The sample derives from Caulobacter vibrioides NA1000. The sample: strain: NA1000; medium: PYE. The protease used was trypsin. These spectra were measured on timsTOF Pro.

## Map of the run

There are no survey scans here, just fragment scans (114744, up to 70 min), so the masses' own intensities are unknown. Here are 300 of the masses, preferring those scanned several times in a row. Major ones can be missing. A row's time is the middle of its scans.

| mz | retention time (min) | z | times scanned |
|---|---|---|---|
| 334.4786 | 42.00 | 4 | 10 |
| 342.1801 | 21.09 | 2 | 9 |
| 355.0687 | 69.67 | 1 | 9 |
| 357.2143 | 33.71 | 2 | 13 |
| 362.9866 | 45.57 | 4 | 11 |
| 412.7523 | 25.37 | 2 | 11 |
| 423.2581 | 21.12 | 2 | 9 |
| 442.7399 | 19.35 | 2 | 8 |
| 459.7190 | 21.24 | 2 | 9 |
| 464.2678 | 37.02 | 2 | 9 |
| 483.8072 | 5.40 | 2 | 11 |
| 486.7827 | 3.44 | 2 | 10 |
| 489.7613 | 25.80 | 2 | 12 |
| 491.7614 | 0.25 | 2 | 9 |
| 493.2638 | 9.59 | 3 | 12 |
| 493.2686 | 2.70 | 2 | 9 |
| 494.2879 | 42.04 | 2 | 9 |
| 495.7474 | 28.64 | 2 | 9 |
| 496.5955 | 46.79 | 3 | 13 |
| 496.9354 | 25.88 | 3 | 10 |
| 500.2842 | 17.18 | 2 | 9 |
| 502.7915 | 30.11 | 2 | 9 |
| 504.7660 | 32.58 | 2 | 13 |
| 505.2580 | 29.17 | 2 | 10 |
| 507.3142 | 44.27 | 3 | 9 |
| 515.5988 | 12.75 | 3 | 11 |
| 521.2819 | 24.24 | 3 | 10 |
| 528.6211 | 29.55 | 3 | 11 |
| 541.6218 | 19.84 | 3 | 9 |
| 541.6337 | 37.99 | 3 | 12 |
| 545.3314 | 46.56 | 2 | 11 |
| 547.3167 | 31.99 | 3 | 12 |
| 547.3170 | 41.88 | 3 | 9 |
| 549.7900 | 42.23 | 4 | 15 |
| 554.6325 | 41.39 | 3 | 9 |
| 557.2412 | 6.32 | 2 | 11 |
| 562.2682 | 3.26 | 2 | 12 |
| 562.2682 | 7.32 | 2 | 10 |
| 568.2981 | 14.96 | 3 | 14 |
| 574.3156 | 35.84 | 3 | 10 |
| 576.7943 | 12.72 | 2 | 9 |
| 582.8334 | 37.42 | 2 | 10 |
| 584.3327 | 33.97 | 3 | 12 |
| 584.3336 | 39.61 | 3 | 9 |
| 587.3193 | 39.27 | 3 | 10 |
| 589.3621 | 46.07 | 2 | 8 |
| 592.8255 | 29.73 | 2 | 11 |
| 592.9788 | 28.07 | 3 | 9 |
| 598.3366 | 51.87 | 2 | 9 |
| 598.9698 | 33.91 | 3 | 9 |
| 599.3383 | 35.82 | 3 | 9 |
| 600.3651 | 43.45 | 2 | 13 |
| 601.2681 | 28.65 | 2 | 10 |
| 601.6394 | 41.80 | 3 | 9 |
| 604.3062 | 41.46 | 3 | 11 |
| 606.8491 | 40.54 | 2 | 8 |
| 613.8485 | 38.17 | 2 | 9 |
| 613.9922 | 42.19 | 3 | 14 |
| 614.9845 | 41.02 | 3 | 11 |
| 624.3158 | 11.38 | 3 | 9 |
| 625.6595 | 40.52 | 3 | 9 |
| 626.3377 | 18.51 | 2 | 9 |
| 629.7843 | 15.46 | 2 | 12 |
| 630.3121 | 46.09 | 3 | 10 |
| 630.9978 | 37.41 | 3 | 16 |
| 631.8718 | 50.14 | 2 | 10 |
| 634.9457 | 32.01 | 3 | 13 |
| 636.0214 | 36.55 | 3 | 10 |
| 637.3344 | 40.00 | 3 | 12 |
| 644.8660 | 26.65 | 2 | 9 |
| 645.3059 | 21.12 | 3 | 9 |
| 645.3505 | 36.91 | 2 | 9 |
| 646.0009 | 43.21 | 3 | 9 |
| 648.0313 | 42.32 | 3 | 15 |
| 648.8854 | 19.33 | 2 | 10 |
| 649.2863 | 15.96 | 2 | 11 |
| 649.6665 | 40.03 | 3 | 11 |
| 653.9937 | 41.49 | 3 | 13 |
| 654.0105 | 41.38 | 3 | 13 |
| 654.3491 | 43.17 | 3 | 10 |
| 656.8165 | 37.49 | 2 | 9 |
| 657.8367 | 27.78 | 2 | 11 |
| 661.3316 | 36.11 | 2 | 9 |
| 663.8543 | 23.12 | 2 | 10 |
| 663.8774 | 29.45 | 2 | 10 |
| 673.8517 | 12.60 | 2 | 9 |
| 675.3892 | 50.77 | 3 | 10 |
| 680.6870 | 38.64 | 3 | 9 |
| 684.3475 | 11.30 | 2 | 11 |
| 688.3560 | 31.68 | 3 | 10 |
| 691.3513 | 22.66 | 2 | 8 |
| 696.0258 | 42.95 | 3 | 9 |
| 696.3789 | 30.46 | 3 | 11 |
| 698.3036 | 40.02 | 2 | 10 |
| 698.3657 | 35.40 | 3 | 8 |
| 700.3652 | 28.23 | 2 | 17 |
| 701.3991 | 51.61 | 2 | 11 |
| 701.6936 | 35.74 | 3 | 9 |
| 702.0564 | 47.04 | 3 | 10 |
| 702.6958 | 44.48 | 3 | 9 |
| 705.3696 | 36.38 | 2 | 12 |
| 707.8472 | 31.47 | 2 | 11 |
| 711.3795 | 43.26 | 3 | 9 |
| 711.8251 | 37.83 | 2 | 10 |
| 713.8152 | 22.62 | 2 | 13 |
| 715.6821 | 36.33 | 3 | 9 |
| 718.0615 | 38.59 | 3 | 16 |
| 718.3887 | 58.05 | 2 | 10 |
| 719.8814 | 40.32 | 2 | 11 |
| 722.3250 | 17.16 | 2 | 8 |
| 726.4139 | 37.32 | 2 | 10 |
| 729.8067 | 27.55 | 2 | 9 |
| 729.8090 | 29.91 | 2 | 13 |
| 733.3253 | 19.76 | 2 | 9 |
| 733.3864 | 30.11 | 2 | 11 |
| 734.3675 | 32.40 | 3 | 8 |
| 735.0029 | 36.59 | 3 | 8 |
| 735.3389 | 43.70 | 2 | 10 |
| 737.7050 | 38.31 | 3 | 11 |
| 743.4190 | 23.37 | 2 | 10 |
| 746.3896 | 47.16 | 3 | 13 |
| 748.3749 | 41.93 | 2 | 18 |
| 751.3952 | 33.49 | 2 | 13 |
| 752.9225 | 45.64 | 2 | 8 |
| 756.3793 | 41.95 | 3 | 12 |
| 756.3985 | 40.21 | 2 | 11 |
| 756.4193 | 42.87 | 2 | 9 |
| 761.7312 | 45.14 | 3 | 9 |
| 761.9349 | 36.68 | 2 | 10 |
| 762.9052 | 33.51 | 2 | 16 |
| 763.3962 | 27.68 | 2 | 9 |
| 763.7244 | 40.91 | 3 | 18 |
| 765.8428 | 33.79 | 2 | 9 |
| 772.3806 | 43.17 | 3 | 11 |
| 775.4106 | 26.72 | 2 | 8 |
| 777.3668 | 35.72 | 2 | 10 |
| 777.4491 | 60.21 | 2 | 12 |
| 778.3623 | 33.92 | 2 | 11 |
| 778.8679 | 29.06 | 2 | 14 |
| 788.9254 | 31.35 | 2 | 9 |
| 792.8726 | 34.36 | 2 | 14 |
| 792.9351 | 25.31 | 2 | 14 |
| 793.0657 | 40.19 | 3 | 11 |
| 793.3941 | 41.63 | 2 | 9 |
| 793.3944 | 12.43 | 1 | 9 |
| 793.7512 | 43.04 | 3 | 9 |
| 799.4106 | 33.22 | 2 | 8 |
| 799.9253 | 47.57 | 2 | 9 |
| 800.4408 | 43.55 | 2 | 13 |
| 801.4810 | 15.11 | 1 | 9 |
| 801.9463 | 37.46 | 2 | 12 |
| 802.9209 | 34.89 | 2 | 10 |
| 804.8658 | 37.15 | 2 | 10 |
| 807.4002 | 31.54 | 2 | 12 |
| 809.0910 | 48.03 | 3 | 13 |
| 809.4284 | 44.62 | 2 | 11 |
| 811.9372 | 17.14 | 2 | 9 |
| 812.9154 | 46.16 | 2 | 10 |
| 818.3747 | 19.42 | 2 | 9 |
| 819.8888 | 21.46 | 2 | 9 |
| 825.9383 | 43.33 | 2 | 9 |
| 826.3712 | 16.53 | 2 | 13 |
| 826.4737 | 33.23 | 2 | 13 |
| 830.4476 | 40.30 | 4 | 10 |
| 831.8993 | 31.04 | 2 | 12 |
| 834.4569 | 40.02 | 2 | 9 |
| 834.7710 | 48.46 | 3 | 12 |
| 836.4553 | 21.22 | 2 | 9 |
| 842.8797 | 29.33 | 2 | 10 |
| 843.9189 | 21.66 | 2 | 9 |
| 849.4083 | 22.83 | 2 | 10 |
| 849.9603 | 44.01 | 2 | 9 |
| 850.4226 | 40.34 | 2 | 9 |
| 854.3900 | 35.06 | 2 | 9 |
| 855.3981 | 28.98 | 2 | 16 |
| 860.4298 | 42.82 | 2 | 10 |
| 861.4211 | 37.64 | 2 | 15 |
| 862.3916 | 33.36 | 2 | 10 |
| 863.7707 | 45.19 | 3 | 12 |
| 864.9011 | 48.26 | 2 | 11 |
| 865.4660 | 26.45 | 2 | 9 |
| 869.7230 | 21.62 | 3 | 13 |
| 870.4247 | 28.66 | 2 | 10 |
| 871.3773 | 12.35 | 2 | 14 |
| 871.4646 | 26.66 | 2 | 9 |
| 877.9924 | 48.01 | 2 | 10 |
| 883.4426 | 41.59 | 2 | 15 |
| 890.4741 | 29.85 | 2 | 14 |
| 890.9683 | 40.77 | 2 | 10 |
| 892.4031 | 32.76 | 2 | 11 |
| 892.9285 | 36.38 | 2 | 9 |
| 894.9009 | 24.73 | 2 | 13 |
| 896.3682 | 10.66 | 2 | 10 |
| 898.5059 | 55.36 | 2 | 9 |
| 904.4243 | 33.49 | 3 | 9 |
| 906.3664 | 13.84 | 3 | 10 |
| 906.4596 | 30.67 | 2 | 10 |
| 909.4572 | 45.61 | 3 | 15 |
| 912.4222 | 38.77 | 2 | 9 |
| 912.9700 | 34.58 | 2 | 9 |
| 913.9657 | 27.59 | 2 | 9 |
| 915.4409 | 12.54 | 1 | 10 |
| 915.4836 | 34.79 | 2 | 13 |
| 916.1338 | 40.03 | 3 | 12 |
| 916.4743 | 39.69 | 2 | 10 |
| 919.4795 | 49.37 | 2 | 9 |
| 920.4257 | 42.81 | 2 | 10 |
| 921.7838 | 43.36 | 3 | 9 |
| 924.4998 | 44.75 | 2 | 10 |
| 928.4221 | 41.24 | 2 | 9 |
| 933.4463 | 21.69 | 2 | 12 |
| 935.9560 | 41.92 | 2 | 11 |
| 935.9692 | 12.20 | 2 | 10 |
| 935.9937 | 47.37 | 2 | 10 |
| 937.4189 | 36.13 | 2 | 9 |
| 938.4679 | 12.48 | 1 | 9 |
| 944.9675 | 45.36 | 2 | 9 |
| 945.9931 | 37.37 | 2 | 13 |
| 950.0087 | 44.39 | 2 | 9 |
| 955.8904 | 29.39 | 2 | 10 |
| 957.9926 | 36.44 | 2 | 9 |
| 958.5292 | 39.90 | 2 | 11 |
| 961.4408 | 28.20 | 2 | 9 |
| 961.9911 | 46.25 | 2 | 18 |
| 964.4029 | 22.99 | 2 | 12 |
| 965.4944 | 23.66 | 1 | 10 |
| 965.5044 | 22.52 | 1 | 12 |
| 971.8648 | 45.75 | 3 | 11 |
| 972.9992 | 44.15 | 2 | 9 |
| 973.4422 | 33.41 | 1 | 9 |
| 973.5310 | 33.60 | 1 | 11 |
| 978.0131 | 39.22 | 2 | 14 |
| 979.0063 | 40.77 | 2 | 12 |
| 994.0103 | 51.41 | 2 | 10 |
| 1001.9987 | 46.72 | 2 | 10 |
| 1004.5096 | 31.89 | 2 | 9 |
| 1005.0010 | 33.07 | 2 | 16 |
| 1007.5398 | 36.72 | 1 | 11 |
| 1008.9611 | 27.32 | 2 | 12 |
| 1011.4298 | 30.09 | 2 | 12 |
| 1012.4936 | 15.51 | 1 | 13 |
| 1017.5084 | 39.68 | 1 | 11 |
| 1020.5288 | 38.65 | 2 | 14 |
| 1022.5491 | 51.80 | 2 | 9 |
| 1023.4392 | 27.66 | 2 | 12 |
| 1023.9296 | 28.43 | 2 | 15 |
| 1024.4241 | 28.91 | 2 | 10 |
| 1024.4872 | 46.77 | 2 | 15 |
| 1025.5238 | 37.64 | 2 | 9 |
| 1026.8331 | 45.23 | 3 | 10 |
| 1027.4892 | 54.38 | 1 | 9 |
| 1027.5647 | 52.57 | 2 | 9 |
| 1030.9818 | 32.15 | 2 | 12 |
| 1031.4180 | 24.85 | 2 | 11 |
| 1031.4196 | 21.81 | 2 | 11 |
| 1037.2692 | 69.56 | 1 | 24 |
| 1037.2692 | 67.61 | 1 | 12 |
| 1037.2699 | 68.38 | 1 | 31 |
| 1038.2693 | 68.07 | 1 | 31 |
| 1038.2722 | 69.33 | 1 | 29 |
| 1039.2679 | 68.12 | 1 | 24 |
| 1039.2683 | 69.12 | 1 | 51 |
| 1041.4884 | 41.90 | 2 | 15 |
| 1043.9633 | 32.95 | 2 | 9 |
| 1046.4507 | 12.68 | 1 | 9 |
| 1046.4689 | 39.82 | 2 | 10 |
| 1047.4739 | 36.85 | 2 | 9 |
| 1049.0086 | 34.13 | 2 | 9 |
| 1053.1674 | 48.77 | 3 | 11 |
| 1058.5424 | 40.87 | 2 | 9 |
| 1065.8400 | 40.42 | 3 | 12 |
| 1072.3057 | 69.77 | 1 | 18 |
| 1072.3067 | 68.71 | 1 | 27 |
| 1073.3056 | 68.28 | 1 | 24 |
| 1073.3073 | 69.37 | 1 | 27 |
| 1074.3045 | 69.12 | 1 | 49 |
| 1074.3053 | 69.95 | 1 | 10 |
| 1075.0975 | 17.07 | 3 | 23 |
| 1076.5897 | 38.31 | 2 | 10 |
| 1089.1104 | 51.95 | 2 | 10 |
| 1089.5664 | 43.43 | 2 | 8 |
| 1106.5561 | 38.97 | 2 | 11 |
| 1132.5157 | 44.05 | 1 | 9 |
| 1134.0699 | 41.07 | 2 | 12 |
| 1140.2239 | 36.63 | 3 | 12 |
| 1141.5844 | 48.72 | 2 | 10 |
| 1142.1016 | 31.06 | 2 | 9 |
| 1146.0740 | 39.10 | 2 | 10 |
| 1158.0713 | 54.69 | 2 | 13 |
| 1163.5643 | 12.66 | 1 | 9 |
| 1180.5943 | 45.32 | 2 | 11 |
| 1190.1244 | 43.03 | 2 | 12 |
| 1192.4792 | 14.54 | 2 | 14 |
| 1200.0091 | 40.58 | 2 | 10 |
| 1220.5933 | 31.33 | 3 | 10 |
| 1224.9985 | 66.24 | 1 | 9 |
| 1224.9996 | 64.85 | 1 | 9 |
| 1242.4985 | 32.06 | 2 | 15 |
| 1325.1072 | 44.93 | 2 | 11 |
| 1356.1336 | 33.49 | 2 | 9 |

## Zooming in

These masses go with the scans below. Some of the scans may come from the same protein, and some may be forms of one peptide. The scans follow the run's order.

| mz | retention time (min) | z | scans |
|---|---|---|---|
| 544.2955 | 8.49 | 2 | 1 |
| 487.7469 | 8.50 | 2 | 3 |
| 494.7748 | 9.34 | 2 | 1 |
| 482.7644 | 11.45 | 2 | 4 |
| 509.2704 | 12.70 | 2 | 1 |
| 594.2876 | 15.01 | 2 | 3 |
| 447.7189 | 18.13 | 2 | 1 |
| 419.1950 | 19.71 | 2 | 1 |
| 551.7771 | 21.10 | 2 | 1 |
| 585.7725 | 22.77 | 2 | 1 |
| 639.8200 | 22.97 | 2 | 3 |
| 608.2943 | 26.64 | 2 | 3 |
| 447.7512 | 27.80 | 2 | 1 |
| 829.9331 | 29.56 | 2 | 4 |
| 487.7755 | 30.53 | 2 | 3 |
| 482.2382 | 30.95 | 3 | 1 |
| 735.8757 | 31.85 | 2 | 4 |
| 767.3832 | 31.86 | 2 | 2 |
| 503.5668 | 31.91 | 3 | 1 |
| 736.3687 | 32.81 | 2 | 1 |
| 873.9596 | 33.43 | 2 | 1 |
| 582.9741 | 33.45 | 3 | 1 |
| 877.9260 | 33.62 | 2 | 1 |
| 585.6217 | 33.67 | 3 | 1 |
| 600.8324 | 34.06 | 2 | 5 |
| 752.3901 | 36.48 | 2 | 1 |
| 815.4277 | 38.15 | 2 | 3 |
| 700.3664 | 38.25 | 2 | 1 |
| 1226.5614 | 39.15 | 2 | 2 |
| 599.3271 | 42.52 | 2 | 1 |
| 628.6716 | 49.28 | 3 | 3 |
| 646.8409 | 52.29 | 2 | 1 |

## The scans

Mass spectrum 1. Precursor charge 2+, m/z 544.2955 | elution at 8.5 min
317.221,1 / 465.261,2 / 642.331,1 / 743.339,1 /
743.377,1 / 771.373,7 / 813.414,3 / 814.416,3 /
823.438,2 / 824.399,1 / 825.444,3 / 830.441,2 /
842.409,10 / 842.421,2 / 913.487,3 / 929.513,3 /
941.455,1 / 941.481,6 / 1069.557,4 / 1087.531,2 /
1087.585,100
Matched peaks: 317.221: y3+, 830.441: y7+, 929.513: y8+, 465.261: y8++, 642.331: b6+, 771.373: b7+, 842.409: b8+, 941.481: b9+, 813.414: y7-NH3+, 824.399: b8-H2O+, 743.377: a7+, 814.416: a8+, 913.487: a9+, 1087.585: prec+
Leading candidate: SAVNRNEAVK
Certainty: very strong
Also possible: none

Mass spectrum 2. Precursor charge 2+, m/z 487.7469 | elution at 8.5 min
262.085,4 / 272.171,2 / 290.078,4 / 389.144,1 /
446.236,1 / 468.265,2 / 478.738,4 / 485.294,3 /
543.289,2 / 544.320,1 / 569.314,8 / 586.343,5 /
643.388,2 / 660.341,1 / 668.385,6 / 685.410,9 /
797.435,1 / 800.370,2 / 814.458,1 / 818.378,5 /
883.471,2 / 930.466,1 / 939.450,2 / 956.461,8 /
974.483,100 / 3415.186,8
Matched peaks: 272.171: y2+, 485.294: y4+, 586.343: y5+, 685.410: y6+, 814.458: y7+, 290.078: b2+, 389.144: b3+, 800.370: b7+, 468.265: y4-NH3+, 569.314: y5-NH3+, 668.385: y6-NH3+, 797.435: y7-NH3+, 262.085: a2+, 478.738: prec-H2O++, 974.483: prec+
Leading candidate: C(cam)EVTGRPR
Certainty: very strong
Also possible: none

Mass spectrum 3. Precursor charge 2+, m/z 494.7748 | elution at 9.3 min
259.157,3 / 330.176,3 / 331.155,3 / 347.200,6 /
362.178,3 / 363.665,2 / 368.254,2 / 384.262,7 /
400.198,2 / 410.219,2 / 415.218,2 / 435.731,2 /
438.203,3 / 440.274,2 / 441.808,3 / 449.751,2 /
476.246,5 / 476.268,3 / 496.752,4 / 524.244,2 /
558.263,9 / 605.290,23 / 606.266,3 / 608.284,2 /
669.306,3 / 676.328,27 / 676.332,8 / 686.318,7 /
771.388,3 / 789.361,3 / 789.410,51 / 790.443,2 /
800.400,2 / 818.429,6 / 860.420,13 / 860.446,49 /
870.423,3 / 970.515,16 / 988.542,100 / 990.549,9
Matched peaks: 347.200: y3+, 476.246: y4+, 605.290: y5+, 676.328: y6+, 789.410: y7+, 860.446: y8+, 384.262: b4+, 330.176: y3-NH3+, 988.542: prec+
Leading candidate: KALAEETAR
Certainty: very strong
Also possible: none

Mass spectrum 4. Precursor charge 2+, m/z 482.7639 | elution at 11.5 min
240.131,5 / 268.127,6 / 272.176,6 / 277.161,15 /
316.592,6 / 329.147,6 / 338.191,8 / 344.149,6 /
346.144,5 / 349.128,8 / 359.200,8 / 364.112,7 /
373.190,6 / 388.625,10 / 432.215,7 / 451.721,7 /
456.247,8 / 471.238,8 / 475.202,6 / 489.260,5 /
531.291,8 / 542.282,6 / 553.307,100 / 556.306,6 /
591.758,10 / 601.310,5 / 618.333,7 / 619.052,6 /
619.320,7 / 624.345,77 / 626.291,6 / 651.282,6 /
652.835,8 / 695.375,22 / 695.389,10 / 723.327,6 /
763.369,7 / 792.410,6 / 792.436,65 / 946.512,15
Matched peaks: 359.200: y3+, 553.307: y5+, 277.161: y5++, 624.345: y6+, 695.389: y7+, 792.436: y8+, 531.291: PAAPPP internal
Leading candidate: ATPAAPPPSR
Certainty: very strong
Also possible: none

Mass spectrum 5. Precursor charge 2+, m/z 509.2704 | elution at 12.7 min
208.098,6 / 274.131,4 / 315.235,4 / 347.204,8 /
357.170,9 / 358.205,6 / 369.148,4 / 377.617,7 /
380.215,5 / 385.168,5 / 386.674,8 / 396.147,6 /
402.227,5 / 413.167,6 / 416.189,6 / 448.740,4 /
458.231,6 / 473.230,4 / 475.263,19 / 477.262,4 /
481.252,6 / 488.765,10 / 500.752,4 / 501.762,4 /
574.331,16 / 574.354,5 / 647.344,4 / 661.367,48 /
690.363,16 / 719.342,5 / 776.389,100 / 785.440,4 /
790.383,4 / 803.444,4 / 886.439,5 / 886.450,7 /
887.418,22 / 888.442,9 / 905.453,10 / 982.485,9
Matched peaks: 347.204: y3+, 475.263: y4+, 574.331: y5+, 661.367: y6+, 776.389: y7+, 886.439: y8-H2O+, 887.418: y8-NH3+, 500.752: prec-NH3++
Leading candidate: LQDSVQTAR
Certainty: very strong
Also possible: none

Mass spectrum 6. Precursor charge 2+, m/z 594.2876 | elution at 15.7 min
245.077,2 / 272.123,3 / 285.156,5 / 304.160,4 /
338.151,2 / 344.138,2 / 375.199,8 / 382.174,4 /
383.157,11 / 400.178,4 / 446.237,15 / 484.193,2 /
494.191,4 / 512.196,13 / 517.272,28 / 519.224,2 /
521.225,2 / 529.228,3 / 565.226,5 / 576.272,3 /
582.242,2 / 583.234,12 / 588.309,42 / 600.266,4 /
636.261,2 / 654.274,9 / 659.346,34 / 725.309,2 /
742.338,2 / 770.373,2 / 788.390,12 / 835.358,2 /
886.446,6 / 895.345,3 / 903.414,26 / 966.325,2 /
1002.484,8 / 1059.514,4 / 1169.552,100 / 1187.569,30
Matched peaks: 304.160: y2+, 375.199: y3+, 446.237: y4+, 517.272: y5+, 588.309: y6+, 659.346: y7+, 788.390: y8+, 903.414: y9+, 1002.484: y10+, 1059.514: y11+, 285.156: b3+, 400.178: b4+, 529.228: b5+, 600.266: b6+, 742.338: b8+, 770.373: y8-H2O+, 382.174: b4-H2O+, 383.157: b4-NH3+, 512.196: b5-NH3+, 583.234: b6-NH3+, 654.274: b7-NH3+, 725.309: b8-NH3+, 1187.569: prec+, 245.077: DE internal, 272.123: GVD internal
Leading candidate: QGVDEAAAAAER
Certainty: very strong
Also possible: none

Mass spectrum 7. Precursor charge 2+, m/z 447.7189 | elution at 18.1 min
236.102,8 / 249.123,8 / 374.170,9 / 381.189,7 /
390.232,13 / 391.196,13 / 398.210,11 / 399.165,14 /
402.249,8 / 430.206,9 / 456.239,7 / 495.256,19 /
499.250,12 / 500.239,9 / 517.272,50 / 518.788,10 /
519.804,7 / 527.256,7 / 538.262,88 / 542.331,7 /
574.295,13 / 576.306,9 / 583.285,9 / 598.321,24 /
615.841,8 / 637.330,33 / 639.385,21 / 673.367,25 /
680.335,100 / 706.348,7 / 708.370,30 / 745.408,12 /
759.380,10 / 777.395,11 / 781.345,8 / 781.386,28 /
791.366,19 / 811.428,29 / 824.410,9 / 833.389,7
Matched peaks: 391.196: y3+, 538.262: y4+, 637.330: y5+, 708.370: y6+, 374.170: y3-NH3+
Leading candidate: ADAVFESR
Certainty: very strong
Also possible: none
Apparently also in the isolation window: TKGDPVAPWDKK, charge 3, m/z 447.91; its peaks: 390.232: y3+, 499.250: b5+, 598.321: b6+, 673.367: y5+

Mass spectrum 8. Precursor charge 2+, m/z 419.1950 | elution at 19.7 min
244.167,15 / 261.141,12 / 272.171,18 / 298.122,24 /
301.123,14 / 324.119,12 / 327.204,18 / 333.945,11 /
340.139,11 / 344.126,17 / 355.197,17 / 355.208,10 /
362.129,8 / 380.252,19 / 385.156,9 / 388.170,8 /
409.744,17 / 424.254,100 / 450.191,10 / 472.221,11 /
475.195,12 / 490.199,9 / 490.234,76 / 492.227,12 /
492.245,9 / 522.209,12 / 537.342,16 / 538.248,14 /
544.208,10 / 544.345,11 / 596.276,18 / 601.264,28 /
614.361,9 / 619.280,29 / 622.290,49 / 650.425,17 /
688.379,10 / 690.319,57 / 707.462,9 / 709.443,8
Matched peaks: 490.234: y4+, 619.280: y5+, 690.319: y6+, 472.221: y4-H2O+, 601.264: y5-H2O+, 344.126: PDM internal
Leading candidate: FAEPDMK
Certainty: very strong
Also possible: none

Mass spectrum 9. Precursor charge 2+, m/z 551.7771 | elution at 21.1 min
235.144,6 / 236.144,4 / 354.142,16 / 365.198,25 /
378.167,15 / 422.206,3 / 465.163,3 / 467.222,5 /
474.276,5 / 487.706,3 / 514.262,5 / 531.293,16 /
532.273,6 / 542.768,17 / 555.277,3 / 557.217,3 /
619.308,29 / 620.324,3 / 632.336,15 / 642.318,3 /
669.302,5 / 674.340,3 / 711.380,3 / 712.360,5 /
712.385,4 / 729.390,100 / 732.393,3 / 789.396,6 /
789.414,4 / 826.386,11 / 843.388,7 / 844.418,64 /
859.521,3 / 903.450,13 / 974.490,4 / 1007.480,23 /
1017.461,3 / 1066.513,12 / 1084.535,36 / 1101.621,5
Matched peaks: 532.273: y4+, 619.308: y5+, 732.393: y6+, 789.414: y7+, 903.450: y8+, 974.490: y9+, 514.262: y4-H2O+, 354.142: b4-NH3+, 467.222: b5-NH3+, 542.768: prec-H2O++
Leading candidate: QANGISDELR
Certainty: very strong
Also possible: none

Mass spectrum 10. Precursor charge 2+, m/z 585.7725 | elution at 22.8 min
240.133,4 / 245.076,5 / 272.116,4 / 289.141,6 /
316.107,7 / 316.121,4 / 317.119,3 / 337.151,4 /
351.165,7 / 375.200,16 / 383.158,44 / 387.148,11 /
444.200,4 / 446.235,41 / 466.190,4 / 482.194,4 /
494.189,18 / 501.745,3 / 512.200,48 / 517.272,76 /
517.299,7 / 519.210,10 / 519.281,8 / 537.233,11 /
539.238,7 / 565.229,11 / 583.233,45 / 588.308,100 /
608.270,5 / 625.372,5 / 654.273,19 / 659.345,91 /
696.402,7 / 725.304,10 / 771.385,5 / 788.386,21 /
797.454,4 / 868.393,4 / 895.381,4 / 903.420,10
Compared with scan 6, the neutral mass is about 17.03 Da lighter. The peaks in common include scan 6's y3+, y4+, y5+, y6+, y7+, y8+ and y9+. Moved by the same mass: scan 6's b4+ to 383.158, b5+ to 512.200, b6+ to 583.233, b8+ to 725.304.
Matched peaks: 375.200: y3+, 446.235: y4+, 517.272: y5+, 588.308: y6+, 659.345: y7+, 788.386: y8+, 903.420: y9+, 501.745: y10++, 383.158: b4+, 512.200: b5+, 583.233: b6+, 654.273: b7+, 725.304: b8+, 494.189: b5-H2O+, 565.229: b6-H2O+, 240.133: a3+, 245.076: DE internal, 387.148: DEAA internal
Leading candidate: (pyro)-QGVDEAAAAAER
Certainty: very strong
Also possible: none

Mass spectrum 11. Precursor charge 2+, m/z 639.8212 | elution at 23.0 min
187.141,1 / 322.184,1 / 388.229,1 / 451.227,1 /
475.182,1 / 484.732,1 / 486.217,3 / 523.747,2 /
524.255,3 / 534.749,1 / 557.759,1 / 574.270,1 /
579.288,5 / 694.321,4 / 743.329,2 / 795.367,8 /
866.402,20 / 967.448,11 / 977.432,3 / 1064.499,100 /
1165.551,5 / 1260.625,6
Matched peaks: 322.184: y2+, 451.227: y3+, 579.288: y4+, 694.321: y5+, 795.367: y6+, 866.402: y7+, 967.448: y8+, 1064.499: y9+, 1165.551: y10+, 523.747: y9-H2O++, 574.270: y10-H2O++, 187.141: a2+, 486.217: PTATD internal
Leading candidate: LTPTATDQEFR
Certainty: very strong
Also possible: none

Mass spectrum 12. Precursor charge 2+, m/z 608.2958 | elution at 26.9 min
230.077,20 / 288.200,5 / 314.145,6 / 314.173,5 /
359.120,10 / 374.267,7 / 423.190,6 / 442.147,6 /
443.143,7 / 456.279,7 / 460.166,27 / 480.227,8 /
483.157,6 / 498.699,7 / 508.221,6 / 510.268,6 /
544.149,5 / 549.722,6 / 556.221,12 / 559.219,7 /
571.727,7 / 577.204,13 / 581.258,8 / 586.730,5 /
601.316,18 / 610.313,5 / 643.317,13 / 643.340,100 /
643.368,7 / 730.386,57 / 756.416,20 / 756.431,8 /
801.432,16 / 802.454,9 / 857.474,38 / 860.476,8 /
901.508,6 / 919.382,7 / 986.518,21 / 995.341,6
Matched peaks: 643.340: y5+, 756.431: y6+, 857.474: y7+, 986.518: y8+, 230.077: b2+, 359.120: b3+, 460.166: b4+, 443.143: b4-NH3+, 556.221: b5-NH3+
Leading candidate: NDETLPLEER
Certainty: strong
Also possible: none

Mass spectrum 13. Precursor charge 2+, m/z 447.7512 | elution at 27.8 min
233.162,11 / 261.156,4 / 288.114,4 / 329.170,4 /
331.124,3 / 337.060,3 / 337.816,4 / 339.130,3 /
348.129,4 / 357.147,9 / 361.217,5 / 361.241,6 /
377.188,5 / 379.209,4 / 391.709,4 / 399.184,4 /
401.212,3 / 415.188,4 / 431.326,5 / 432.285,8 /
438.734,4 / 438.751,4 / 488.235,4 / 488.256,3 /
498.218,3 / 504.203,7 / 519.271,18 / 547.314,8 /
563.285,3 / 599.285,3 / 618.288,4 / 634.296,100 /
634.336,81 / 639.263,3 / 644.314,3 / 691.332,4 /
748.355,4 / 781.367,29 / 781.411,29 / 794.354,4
Matched peaks: 361.241: y3+, 432.285: y4+, 547.314: y5+, 634.336: y6+, 781.411: y7+, 261.156: b2+, 233.162: a2+, 438.751: prec-H2O++
Leading candidate: LFSDATLK
Certainty: very strong
Also possible: none

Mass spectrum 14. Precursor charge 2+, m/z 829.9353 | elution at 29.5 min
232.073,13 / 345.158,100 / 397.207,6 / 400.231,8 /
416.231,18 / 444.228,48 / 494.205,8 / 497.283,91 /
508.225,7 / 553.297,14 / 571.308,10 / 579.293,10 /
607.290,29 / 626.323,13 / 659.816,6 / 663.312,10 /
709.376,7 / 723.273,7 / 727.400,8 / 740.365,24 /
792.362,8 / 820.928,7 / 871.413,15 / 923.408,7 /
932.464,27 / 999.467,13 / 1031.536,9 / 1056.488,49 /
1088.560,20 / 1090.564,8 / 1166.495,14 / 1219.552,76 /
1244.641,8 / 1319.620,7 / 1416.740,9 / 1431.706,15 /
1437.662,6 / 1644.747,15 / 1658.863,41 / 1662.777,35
Matched peaks: 932.464: y9+, 1031.536: y10+, 1088.560: y11+, 1244.641: y13+, 1416.740: y15+, 571.308: b6+, 727.400: b8+, 397.207: b4-H2O+, 553.297: b6-H2O+, 709.376: b8-H2O+, 820.928: prec-H2O++, 1658.863: prec+
Leading candidate: LETAGVGVGDQVASVEK
Certainty: strong
Also possible: none

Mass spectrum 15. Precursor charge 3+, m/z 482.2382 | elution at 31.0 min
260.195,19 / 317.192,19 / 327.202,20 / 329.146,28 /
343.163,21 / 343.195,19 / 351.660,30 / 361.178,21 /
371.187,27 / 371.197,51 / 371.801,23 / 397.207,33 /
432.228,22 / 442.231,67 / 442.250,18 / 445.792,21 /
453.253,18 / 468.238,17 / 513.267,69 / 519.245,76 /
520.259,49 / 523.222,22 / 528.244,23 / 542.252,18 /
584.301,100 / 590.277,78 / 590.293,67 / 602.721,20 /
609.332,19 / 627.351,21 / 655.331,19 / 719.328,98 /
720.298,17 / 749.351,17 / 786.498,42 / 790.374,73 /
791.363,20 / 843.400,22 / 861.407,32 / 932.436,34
Matched peaks: 317.192: y3+, 432.228: y4+, 519.245: y5+, 590.293: y6+, 719.328: y7+, 790.374: y8+, 861.407: y9+, 932.436: y10+, 371.197: b4+, 442.231: b5+, 513.267: b6+, 584.301: b7+, 655.331: b8+, 351.660: y7-NH3++, 843.400: y9-H2O+, 343.195: a4+, 327.202: LAAA internal, 343.163: AAAE internal
Leading candidate: AADLAAAAAEASDAAR
Certainty: very strong
Also possible: none

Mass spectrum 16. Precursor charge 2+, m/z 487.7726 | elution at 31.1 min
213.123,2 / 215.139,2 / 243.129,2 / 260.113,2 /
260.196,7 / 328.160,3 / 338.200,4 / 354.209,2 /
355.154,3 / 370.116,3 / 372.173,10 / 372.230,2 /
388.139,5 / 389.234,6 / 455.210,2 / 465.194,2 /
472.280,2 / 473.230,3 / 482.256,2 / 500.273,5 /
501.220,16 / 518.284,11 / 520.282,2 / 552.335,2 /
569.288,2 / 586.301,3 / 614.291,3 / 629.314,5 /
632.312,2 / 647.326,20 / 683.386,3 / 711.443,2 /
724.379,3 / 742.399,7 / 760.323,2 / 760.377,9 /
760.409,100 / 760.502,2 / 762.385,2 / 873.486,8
Matched peaks: 260.196: y2+, 389.234: y3+, 518.284: y4+, 647.326: y5+, 760.409: y6+, 873.486: y7+, 215.139: b2+, 586.301: b5+, 500.273: y4-H2O+, 629.314: y5-H2O+, 742.399: y6-H2O+, 501.220: LEEE internal
Leading candidate: TLLEEELK
Certainty: very strong
Also possible: none

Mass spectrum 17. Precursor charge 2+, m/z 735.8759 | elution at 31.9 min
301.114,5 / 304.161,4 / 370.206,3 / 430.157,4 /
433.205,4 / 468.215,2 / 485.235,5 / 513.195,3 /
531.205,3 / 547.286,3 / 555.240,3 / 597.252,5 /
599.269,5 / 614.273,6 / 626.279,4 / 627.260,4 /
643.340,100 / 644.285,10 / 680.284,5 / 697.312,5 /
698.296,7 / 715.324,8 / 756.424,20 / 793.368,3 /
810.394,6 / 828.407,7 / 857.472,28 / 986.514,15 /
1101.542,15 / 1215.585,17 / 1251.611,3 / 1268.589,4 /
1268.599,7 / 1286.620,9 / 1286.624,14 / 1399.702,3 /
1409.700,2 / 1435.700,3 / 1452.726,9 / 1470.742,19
Compared with scan 12, the neutral mass is about 255.16 Da heavier. Recurring here: that scan's y5+, y6+, y7+ and y8+. Shifted by that mass: that scan's b2+ to 485.235 (b5+ here), b3+ to 614.273 (b6+ here), b4+ to 715.324 (b7+ here).
Matched peaks: 304.161: y2+, 433.205: y3+, 643.340: y5+, 756.424: y6+, 857.472: y7+, 986.514: y8+, 1101.542: y9+, 1215.585: y10+, 1286.624: y11+, 1399.702: y12+, 370.206: b4+, 485.235: b5+, 614.273: b6+, 715.324: b7+, 828.407: b8+, 1268.599: y11-H2O+, 597.252: b6-NH3+, 697.312: b7-H2O+, 698.296: b7-NH3+, 810.394: b8-H2O+, 1470.742: prec+, 301.114: AND internal, 430.157: ANDE internal
Leading candidate: AIANDETLPLEER
Certainty: very strong
Also possible: none

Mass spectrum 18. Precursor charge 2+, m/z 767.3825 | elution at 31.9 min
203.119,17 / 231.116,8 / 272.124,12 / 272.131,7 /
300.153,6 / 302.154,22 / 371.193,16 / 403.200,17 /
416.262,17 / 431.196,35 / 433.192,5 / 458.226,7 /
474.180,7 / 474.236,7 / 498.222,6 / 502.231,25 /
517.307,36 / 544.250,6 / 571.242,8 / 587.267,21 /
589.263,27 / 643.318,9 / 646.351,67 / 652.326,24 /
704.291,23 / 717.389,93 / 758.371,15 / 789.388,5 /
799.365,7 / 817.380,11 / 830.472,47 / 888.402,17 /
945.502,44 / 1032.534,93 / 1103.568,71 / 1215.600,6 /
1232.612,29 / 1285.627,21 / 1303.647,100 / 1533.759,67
Matched peaks: 416.262: y3+, 517.307: y4+, 646.351: y5+, 717.389: y6+, 830.472: y7+, 945.502: y8+, 1032.534: y9+, 1103.568: y10+, 1232.612: y11+, 1303.647: y12+, 652.326: y12++, 231.116: b2+, 302.154: b3+, 431.196: b4+, 502.231: b5+, 589.263: b6+, 704.291: b7+, 817.380: b8+, 888.402: b9+, 1285.627: y12-H2O+, 643.318: y12-H2O++, 799.365: b8-H2O+, 203.119: a2+, 403.200: a4+, 474.236: a5+, 758.371: prec-H2O++, 1533.759: prec+, 272.124: AEA internal, 300.153: VAE internal, 371.193: VAEA internal
Leading candidate: MVAEASDLAETQLR
Certainty: very strong
Also possible: none

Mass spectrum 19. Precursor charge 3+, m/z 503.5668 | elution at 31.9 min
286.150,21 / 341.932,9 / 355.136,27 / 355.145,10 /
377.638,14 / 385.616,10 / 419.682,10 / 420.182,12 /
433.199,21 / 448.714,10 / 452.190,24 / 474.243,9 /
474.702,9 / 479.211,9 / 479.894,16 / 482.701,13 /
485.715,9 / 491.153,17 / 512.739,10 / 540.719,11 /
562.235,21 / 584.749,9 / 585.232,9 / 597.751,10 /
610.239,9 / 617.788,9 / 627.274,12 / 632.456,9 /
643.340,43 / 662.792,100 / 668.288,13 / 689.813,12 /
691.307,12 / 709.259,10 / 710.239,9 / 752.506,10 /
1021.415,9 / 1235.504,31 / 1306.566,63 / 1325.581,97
Matched peaks: 433.199: y3+, 643.340: y5+, 512.739: y8++, 627.274: y10++, 662.792: y11++, 479.894: y12+++, 286.150: y2-H2O+, 1306.566: y11-H2O+
Leading candidate: AIANDETLPLEER, carrying a calcium ion in place of two protons (+37.947 Da) at an undetermined site
Certainty: weak
Also possible: none

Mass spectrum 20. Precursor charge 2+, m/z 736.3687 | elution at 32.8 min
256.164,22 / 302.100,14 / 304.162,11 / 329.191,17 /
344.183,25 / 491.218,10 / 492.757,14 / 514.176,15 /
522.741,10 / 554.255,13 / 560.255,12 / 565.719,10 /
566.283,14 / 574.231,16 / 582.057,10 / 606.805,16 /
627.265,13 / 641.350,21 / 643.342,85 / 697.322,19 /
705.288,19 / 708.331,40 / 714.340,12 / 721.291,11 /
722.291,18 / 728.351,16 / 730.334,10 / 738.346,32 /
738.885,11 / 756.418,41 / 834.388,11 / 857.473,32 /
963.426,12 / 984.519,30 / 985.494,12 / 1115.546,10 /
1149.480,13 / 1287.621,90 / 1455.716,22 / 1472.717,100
Relative to scan 17, this peptide measures about 0.99 Da heavier. Recurring here: scan 17's y2+, y5+, y6+ and y7+. Shifted by that mass: scan 17's y11+ to 1287.621.
Matched peaks: 304.162: y2+, 643.342: y5+, 756.418: y6+, 857.473: y7+, 1287.621: y11+, 256.164: b3+, 302.100: AN(deam)D internal, 344.183: ETL internal
Leading candidate: AIAN(deam)DETLPLEER
Certainty: strong
Also possible: none

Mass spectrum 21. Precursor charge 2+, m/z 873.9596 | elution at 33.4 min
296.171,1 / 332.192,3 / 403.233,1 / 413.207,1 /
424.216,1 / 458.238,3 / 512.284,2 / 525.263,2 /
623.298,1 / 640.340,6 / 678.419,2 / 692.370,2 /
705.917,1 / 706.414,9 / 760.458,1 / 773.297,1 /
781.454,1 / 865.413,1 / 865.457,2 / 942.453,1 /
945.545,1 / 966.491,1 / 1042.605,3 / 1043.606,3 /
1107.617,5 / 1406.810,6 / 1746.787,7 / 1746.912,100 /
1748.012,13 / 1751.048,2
Matched peaks: 332.192: y3+, 403.233: y4+, 692.370: y7+, 458.238: b4+, 942.453: b8+, 865.457: prec-NH3++, 1746.912: prec+
Leading candidate: SRVDQLNEIAFAAGQK
Certainty: strong
Also possible: none
Apparently also in the isolation window: IDLPPAVPPPPNAPKPK, charge 2, m/z 874.50; its peaks: 706.414: b7+, 945.545: y9+, 1042.605: y10+, 1406.810: y14+

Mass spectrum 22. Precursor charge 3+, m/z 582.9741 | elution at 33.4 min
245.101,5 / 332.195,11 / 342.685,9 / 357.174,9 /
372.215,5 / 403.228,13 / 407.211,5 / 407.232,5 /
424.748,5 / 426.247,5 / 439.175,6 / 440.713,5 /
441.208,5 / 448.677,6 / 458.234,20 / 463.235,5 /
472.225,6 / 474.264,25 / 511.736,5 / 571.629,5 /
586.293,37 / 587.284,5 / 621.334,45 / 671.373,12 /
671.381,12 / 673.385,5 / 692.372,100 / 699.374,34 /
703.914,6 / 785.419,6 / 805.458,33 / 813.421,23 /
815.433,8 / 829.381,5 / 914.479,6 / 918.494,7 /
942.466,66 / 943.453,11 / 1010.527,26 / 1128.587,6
Same neutral mass as scan 21, at another charge and at about the same time. Shared peaks include that scan's b4+, b8+, y3+, y4+ and y7+.
Matched peaks: 332.195: y3+, 403.228: y4+, 474.264: y5+, 621.334: y6+, 692.372: y7+, 805.458: y8+, 458.234: b4+, 586.293: b5+, 699.374: b6+, 813.421: b7+, 407.211: b7++, 942.466: b8+, 441.208: b4-NH3+, 671.381: a6+, 785.419: a7+, 357.174: DQL internal
Leading candidate: SRVDQLNEIAFAAGQK
Certainty: very strong
Also possible: none

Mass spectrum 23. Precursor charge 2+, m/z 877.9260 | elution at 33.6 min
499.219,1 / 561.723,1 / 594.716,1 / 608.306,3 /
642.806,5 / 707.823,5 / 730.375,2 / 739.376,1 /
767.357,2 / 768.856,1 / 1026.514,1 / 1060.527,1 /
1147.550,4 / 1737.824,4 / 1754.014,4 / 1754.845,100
Matched peaks: 730.375: y7+, 1060.527: y10+, 1147.550: y11+, 642.806: y12++, 608.306: b5+, 1754.845: prec+
Leading candidate: DIIEHSAQMVEQAGAR
Certainty: strong
Also possible: none

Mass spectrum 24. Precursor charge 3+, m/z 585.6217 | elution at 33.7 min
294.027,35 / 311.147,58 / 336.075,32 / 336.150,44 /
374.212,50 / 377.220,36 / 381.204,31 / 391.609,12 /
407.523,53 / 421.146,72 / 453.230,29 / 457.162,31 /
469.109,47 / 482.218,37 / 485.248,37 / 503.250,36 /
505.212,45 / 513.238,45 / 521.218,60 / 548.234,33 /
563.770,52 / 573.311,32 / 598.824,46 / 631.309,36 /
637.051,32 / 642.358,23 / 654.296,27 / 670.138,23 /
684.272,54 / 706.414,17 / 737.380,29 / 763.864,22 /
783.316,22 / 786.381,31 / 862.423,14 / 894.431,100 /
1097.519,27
Matched peaks: 374.212: y4+, 631.309: y6+, 763.864: y14++, 894.431: b8+, 513.238: b9++, 485.248: y5-NH3+, 453.230: b4-H2O+
Leading candidate: DIIEHSAQMVEQAGAR
Certainty: strong
Also possible: none

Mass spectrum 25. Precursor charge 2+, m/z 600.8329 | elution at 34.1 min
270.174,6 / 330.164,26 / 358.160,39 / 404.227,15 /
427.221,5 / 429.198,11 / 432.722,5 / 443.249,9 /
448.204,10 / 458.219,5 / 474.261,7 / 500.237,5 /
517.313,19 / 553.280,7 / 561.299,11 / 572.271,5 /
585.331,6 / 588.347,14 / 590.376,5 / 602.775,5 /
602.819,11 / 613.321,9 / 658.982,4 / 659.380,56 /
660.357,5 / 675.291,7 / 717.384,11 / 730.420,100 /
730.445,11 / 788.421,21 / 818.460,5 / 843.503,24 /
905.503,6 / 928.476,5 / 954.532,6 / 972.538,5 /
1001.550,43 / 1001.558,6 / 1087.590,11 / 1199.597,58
Matched peaks: 404.227: y3+, 517.313: y4+, 588.347: y5+, 659.380: y6+, 730.420: y7+, 843.503: y8+, 972.538: y9+, 1087.590: y10+, 358.160: b3+, 613.321: b6+, 954.532: y9-H2O+, 330.164: a3+, 429.198: DEIA internal
Leading candidate: IDEIAAALQTR
Certainty: very strong
Also possible: none

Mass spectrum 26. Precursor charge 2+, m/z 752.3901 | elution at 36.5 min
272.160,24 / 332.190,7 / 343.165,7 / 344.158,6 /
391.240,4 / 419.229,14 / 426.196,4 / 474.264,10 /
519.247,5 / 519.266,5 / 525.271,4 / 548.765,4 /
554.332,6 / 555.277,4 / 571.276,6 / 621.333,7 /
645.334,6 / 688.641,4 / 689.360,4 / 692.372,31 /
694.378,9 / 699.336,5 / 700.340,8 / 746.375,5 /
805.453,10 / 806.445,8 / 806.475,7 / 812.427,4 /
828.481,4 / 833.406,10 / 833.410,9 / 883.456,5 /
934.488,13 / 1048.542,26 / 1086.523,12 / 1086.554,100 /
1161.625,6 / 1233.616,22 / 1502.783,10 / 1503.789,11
Against scan 22, this peptide measures about 243.13 Da lighter. The peaks in common include that scan's y3+, y5+, y6+, y7+ and y8+. Shifted by that mass: that scan's b5+ to 343.165 (b3+ here), b8+ to 699.336 (b6+ here).
Matched peaks: 332.190: y3+, 474.264: y5+, 621.333: y6+, 692.372: y7+, 805.453: y8+, 934.488: y9+, 1048.542: y10+, 1161.625: y11+, 645.334: y12++, 343.165: b3+, 699.336: b6+, 812.427: b7+, 883.456: b8+
Leading candidate: VDQLNEIAFAAGQK
Certainty: very strong
Also possible: none
Apparently also in the isolation window: SALFPGVSGAVSEQR, charge 2, m/z 752.89; its peaks: 272.160: b3+, 419.229: b4+, 689.360: y6+, 746.375: y7+, 833.410: y8+, 1086.554: y11+, 1233.616: y12+

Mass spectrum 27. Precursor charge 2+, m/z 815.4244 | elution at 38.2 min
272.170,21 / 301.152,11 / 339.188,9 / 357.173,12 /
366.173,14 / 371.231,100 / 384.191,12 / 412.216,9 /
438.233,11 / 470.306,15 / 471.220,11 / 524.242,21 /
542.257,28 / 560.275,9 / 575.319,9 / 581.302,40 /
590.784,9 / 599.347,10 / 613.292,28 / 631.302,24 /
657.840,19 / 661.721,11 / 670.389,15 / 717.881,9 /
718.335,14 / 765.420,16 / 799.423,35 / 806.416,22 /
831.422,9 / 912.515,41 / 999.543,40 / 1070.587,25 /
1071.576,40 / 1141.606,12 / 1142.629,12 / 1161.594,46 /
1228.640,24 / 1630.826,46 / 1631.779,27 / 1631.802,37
Matched peaks: 272.170: y2+, 470.306: y4+, 599.347: y5+, 670.389: y6+, 799.423: y7+, 912.515: y8+, 999.543: y9+, 1070.587: y10+, 1141.606: y11+, 1228.640: y12+, 560.275: b7+, 631.302: b8+, 718.335: b9+, 831.422: b10+, 384.191: b5-H2O+, 471.220: b6-H2O+, 542.257: b7-H2O+, 613.292: b8-H2O+, 806.416: prec-H2O++
Leading candidate: GSVSASAASLEAEVVPR
Certainty: very strong
Also possible: none

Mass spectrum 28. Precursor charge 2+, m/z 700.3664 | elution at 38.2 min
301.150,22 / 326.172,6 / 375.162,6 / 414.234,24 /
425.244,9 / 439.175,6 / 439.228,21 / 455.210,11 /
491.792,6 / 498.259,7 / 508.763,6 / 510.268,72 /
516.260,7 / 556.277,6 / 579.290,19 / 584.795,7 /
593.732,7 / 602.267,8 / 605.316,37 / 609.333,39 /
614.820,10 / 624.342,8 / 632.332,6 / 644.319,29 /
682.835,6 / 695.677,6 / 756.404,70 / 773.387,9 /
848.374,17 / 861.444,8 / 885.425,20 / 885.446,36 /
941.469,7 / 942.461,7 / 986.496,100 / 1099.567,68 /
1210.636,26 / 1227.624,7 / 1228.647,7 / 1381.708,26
Matched peaks: 439.228: y3+, 510.268: y4+, 609.333: y5+, 756.404: y6+, 885.446: y7+, 986.496: y8+, 1099.567: y9+, 1227.624: y10+, 301.150: b3+, 414.234: b4+, 644.319: b6+, 605.316: y10-H2O++, 498.259: b5-NH3+, 773.387: b7-H2O+
Leading candidate: TAQLTEFVAYTR
Certainty: very strong
Also possible: none

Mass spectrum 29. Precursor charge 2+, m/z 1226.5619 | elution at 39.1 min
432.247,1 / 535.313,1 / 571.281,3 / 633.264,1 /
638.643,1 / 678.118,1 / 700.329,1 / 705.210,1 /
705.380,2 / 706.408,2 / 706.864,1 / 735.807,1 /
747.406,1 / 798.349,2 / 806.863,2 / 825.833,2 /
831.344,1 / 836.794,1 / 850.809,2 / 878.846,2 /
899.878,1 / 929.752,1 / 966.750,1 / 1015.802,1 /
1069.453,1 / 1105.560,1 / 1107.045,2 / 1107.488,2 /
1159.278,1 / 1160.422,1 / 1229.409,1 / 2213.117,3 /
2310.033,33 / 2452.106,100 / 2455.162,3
Matched peaks: 571.281: y5+, 700.329: y6+, 825.833: y14++, 2310.033: y21+, 705.380: b8+, 2452.106: prec+
Leading candidate: AAPPPSALPTVEFDDEDEPPSDR
Certainty: weak
Also possible: none

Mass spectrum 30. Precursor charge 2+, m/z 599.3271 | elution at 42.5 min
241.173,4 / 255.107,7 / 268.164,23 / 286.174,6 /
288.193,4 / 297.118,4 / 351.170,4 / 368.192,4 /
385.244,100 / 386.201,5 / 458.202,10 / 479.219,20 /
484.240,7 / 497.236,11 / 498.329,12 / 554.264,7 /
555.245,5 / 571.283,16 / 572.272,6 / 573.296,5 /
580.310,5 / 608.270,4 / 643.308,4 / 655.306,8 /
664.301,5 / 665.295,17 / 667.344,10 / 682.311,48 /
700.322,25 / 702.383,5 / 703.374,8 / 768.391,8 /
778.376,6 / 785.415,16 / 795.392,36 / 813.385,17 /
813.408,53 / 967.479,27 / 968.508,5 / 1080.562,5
Matched peaks: 288.193: y3+, 385.244: y4+, 498.329: y5+, 572.272: b6+, 700.322: b7+, 813.408: b8+, 967.479: b10+, 1080.562: b11+, 497.236: b5-H2O+, 554.264: b6-H2O+, 555.245: b6-NH3+, 682.311: b7-H2O+, 795.392: b8-H2O+, 785.415: a8+, 268.164: IPG internal, 386.201: LGSQ internal
Leading candidate: ELGSQGQIPGLV
Certainty: very strong
Also possible: none

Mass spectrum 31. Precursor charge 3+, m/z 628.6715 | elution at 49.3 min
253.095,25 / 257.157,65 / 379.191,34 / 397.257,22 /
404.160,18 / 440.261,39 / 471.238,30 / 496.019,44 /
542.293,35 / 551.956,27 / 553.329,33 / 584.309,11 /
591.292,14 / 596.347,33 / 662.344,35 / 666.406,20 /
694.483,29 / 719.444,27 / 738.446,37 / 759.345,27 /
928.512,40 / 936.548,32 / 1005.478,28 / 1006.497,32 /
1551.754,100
Matched peaks: 591.292: y5+, 1005.478: y10+, 553.329: b6+, 666.406: b7+, 936.548: b11+, 759.345: y7-NH3+, 719.444: b8-H2O+
Leading candidate: LVTPAALAAAGATNAVDAMR
Certainty: strong
Also possible: none

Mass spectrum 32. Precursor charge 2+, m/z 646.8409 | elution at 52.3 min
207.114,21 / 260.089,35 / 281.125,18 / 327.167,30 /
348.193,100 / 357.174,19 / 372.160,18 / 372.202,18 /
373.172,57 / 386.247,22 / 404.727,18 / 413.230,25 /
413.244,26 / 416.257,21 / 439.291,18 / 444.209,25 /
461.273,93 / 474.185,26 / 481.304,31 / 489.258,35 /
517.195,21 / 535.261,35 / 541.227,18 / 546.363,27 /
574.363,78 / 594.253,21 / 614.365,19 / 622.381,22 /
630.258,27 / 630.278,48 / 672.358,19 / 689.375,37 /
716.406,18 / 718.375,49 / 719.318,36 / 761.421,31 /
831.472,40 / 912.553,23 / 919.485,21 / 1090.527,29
Matched peaks: 719.318: y8+, 348.193: b3+, 461.273: b4+, 574.363: b5+, 689.375: b6+, 831.472: b8+, 1090.527: b11+, 357.174: y4-H2O+, 444.209: y5-H2O+, 207.114: a2+, 546.363: a5+, 260.089: SGD internal, 373.172: SGDL internal
Leading candidate: AYLLLDAASGDLA
Certainty: very strong
Also possible: none

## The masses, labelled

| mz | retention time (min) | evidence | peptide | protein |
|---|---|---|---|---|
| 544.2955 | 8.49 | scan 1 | SAVNRNEAVK | rpsN |
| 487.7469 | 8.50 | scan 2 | C(cam)EVTGRPR | rpsN |
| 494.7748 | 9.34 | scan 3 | KALAEETAR | tipN |
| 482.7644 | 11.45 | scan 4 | ATPAAPPPSR | tipN |
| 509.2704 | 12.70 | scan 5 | LQDSVQTAR | tipN |
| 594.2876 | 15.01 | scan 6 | QGVDEAAAAAER | tipN |
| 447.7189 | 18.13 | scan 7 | ADAVFESR | tipN |
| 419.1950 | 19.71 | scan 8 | FAEPDMK | tipN |
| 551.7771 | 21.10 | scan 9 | QANGISDELR | tipN |
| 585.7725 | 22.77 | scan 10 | (pyro)-QGVDEAAAAAER | tipN |
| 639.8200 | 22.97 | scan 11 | LTPTATDQEFR | tipN |
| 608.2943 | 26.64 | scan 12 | NDETLPLEER | rpsN |
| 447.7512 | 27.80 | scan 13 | LFSDATLK | tipN |
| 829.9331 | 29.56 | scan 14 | LETAGVGVGDQVASVEK | tipN |
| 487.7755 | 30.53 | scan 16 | TLLEEELK | tipN |
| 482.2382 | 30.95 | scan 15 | AADLAAAAAEASDAAR | tipN |
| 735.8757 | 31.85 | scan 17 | AIANDETLPLEER | rpsN |
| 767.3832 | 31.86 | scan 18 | MVAEASDLAETQLR | tipN |
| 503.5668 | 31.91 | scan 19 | AIANDETLPLEER + a calcium ion in place of two protons (+37.947 Da) (site open) (only a guess) | rpsN, if the peptide is right |
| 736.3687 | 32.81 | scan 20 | AIAN(deam)DETLPLEER | rpsN |
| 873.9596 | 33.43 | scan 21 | SRVDQLNEIAFAAGQK | tipN |
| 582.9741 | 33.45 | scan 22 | SRVDQLNEIAFAAGQK | tipN |
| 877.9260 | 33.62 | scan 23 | DIIEHSAQMVEQAGAR | tipN |
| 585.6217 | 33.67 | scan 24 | DIIEHSAQMVEQAGAR | tipN |
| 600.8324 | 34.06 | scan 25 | IDEIAAALQTR | tipN |
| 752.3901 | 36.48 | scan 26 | VDQLNEIAFAAGQK | tipN |
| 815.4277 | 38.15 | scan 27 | GSVSASAASLEAEVVPR | tipN |
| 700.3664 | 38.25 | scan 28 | TAQLTEFVAYTR | tipN |
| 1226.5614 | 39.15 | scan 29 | AAPPPSALPTVEFDDEDEPPSDR (uncertain) | tipN, if the peptide is right |
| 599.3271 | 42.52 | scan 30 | ELGSQGQIPGLV | rpsN |
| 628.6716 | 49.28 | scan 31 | LVTPAALAAAGATNAVDAMR | tipN |
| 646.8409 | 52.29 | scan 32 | AYLLLDAASGDLA | tipN |

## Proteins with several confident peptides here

- Scans 1, 2, 12, 17, 20 and 30: 5 peptides of Small ribosomal subunit protein uS14 (rpsN, Q9A8U0). These scans cover residues 5-14, 29-41, 64-71 and 86-97 of its 101 residues. Scan 19 may belong here too.
- Scans 3, 4, 5, 6, 7, 8, 9, 10, 11, 13, 14, 15, 16, 18, 21, 22, 23, 24, 25, 26, 27, 28, 31 and 32: 21 peptides of Polar localization protein TipN (tipN, A0A0H3C899). These scans cover residues 79-85, 124-140, 206-215, 224-255, 265-273, 323-336, 346-361, 374-390, 421-432, 494-501, 527-550, 556-571, 576-584, 674-683, 713-723, 791-801, 825-832 and 870-882 of its 882 residues. Scan 29 may belong here too.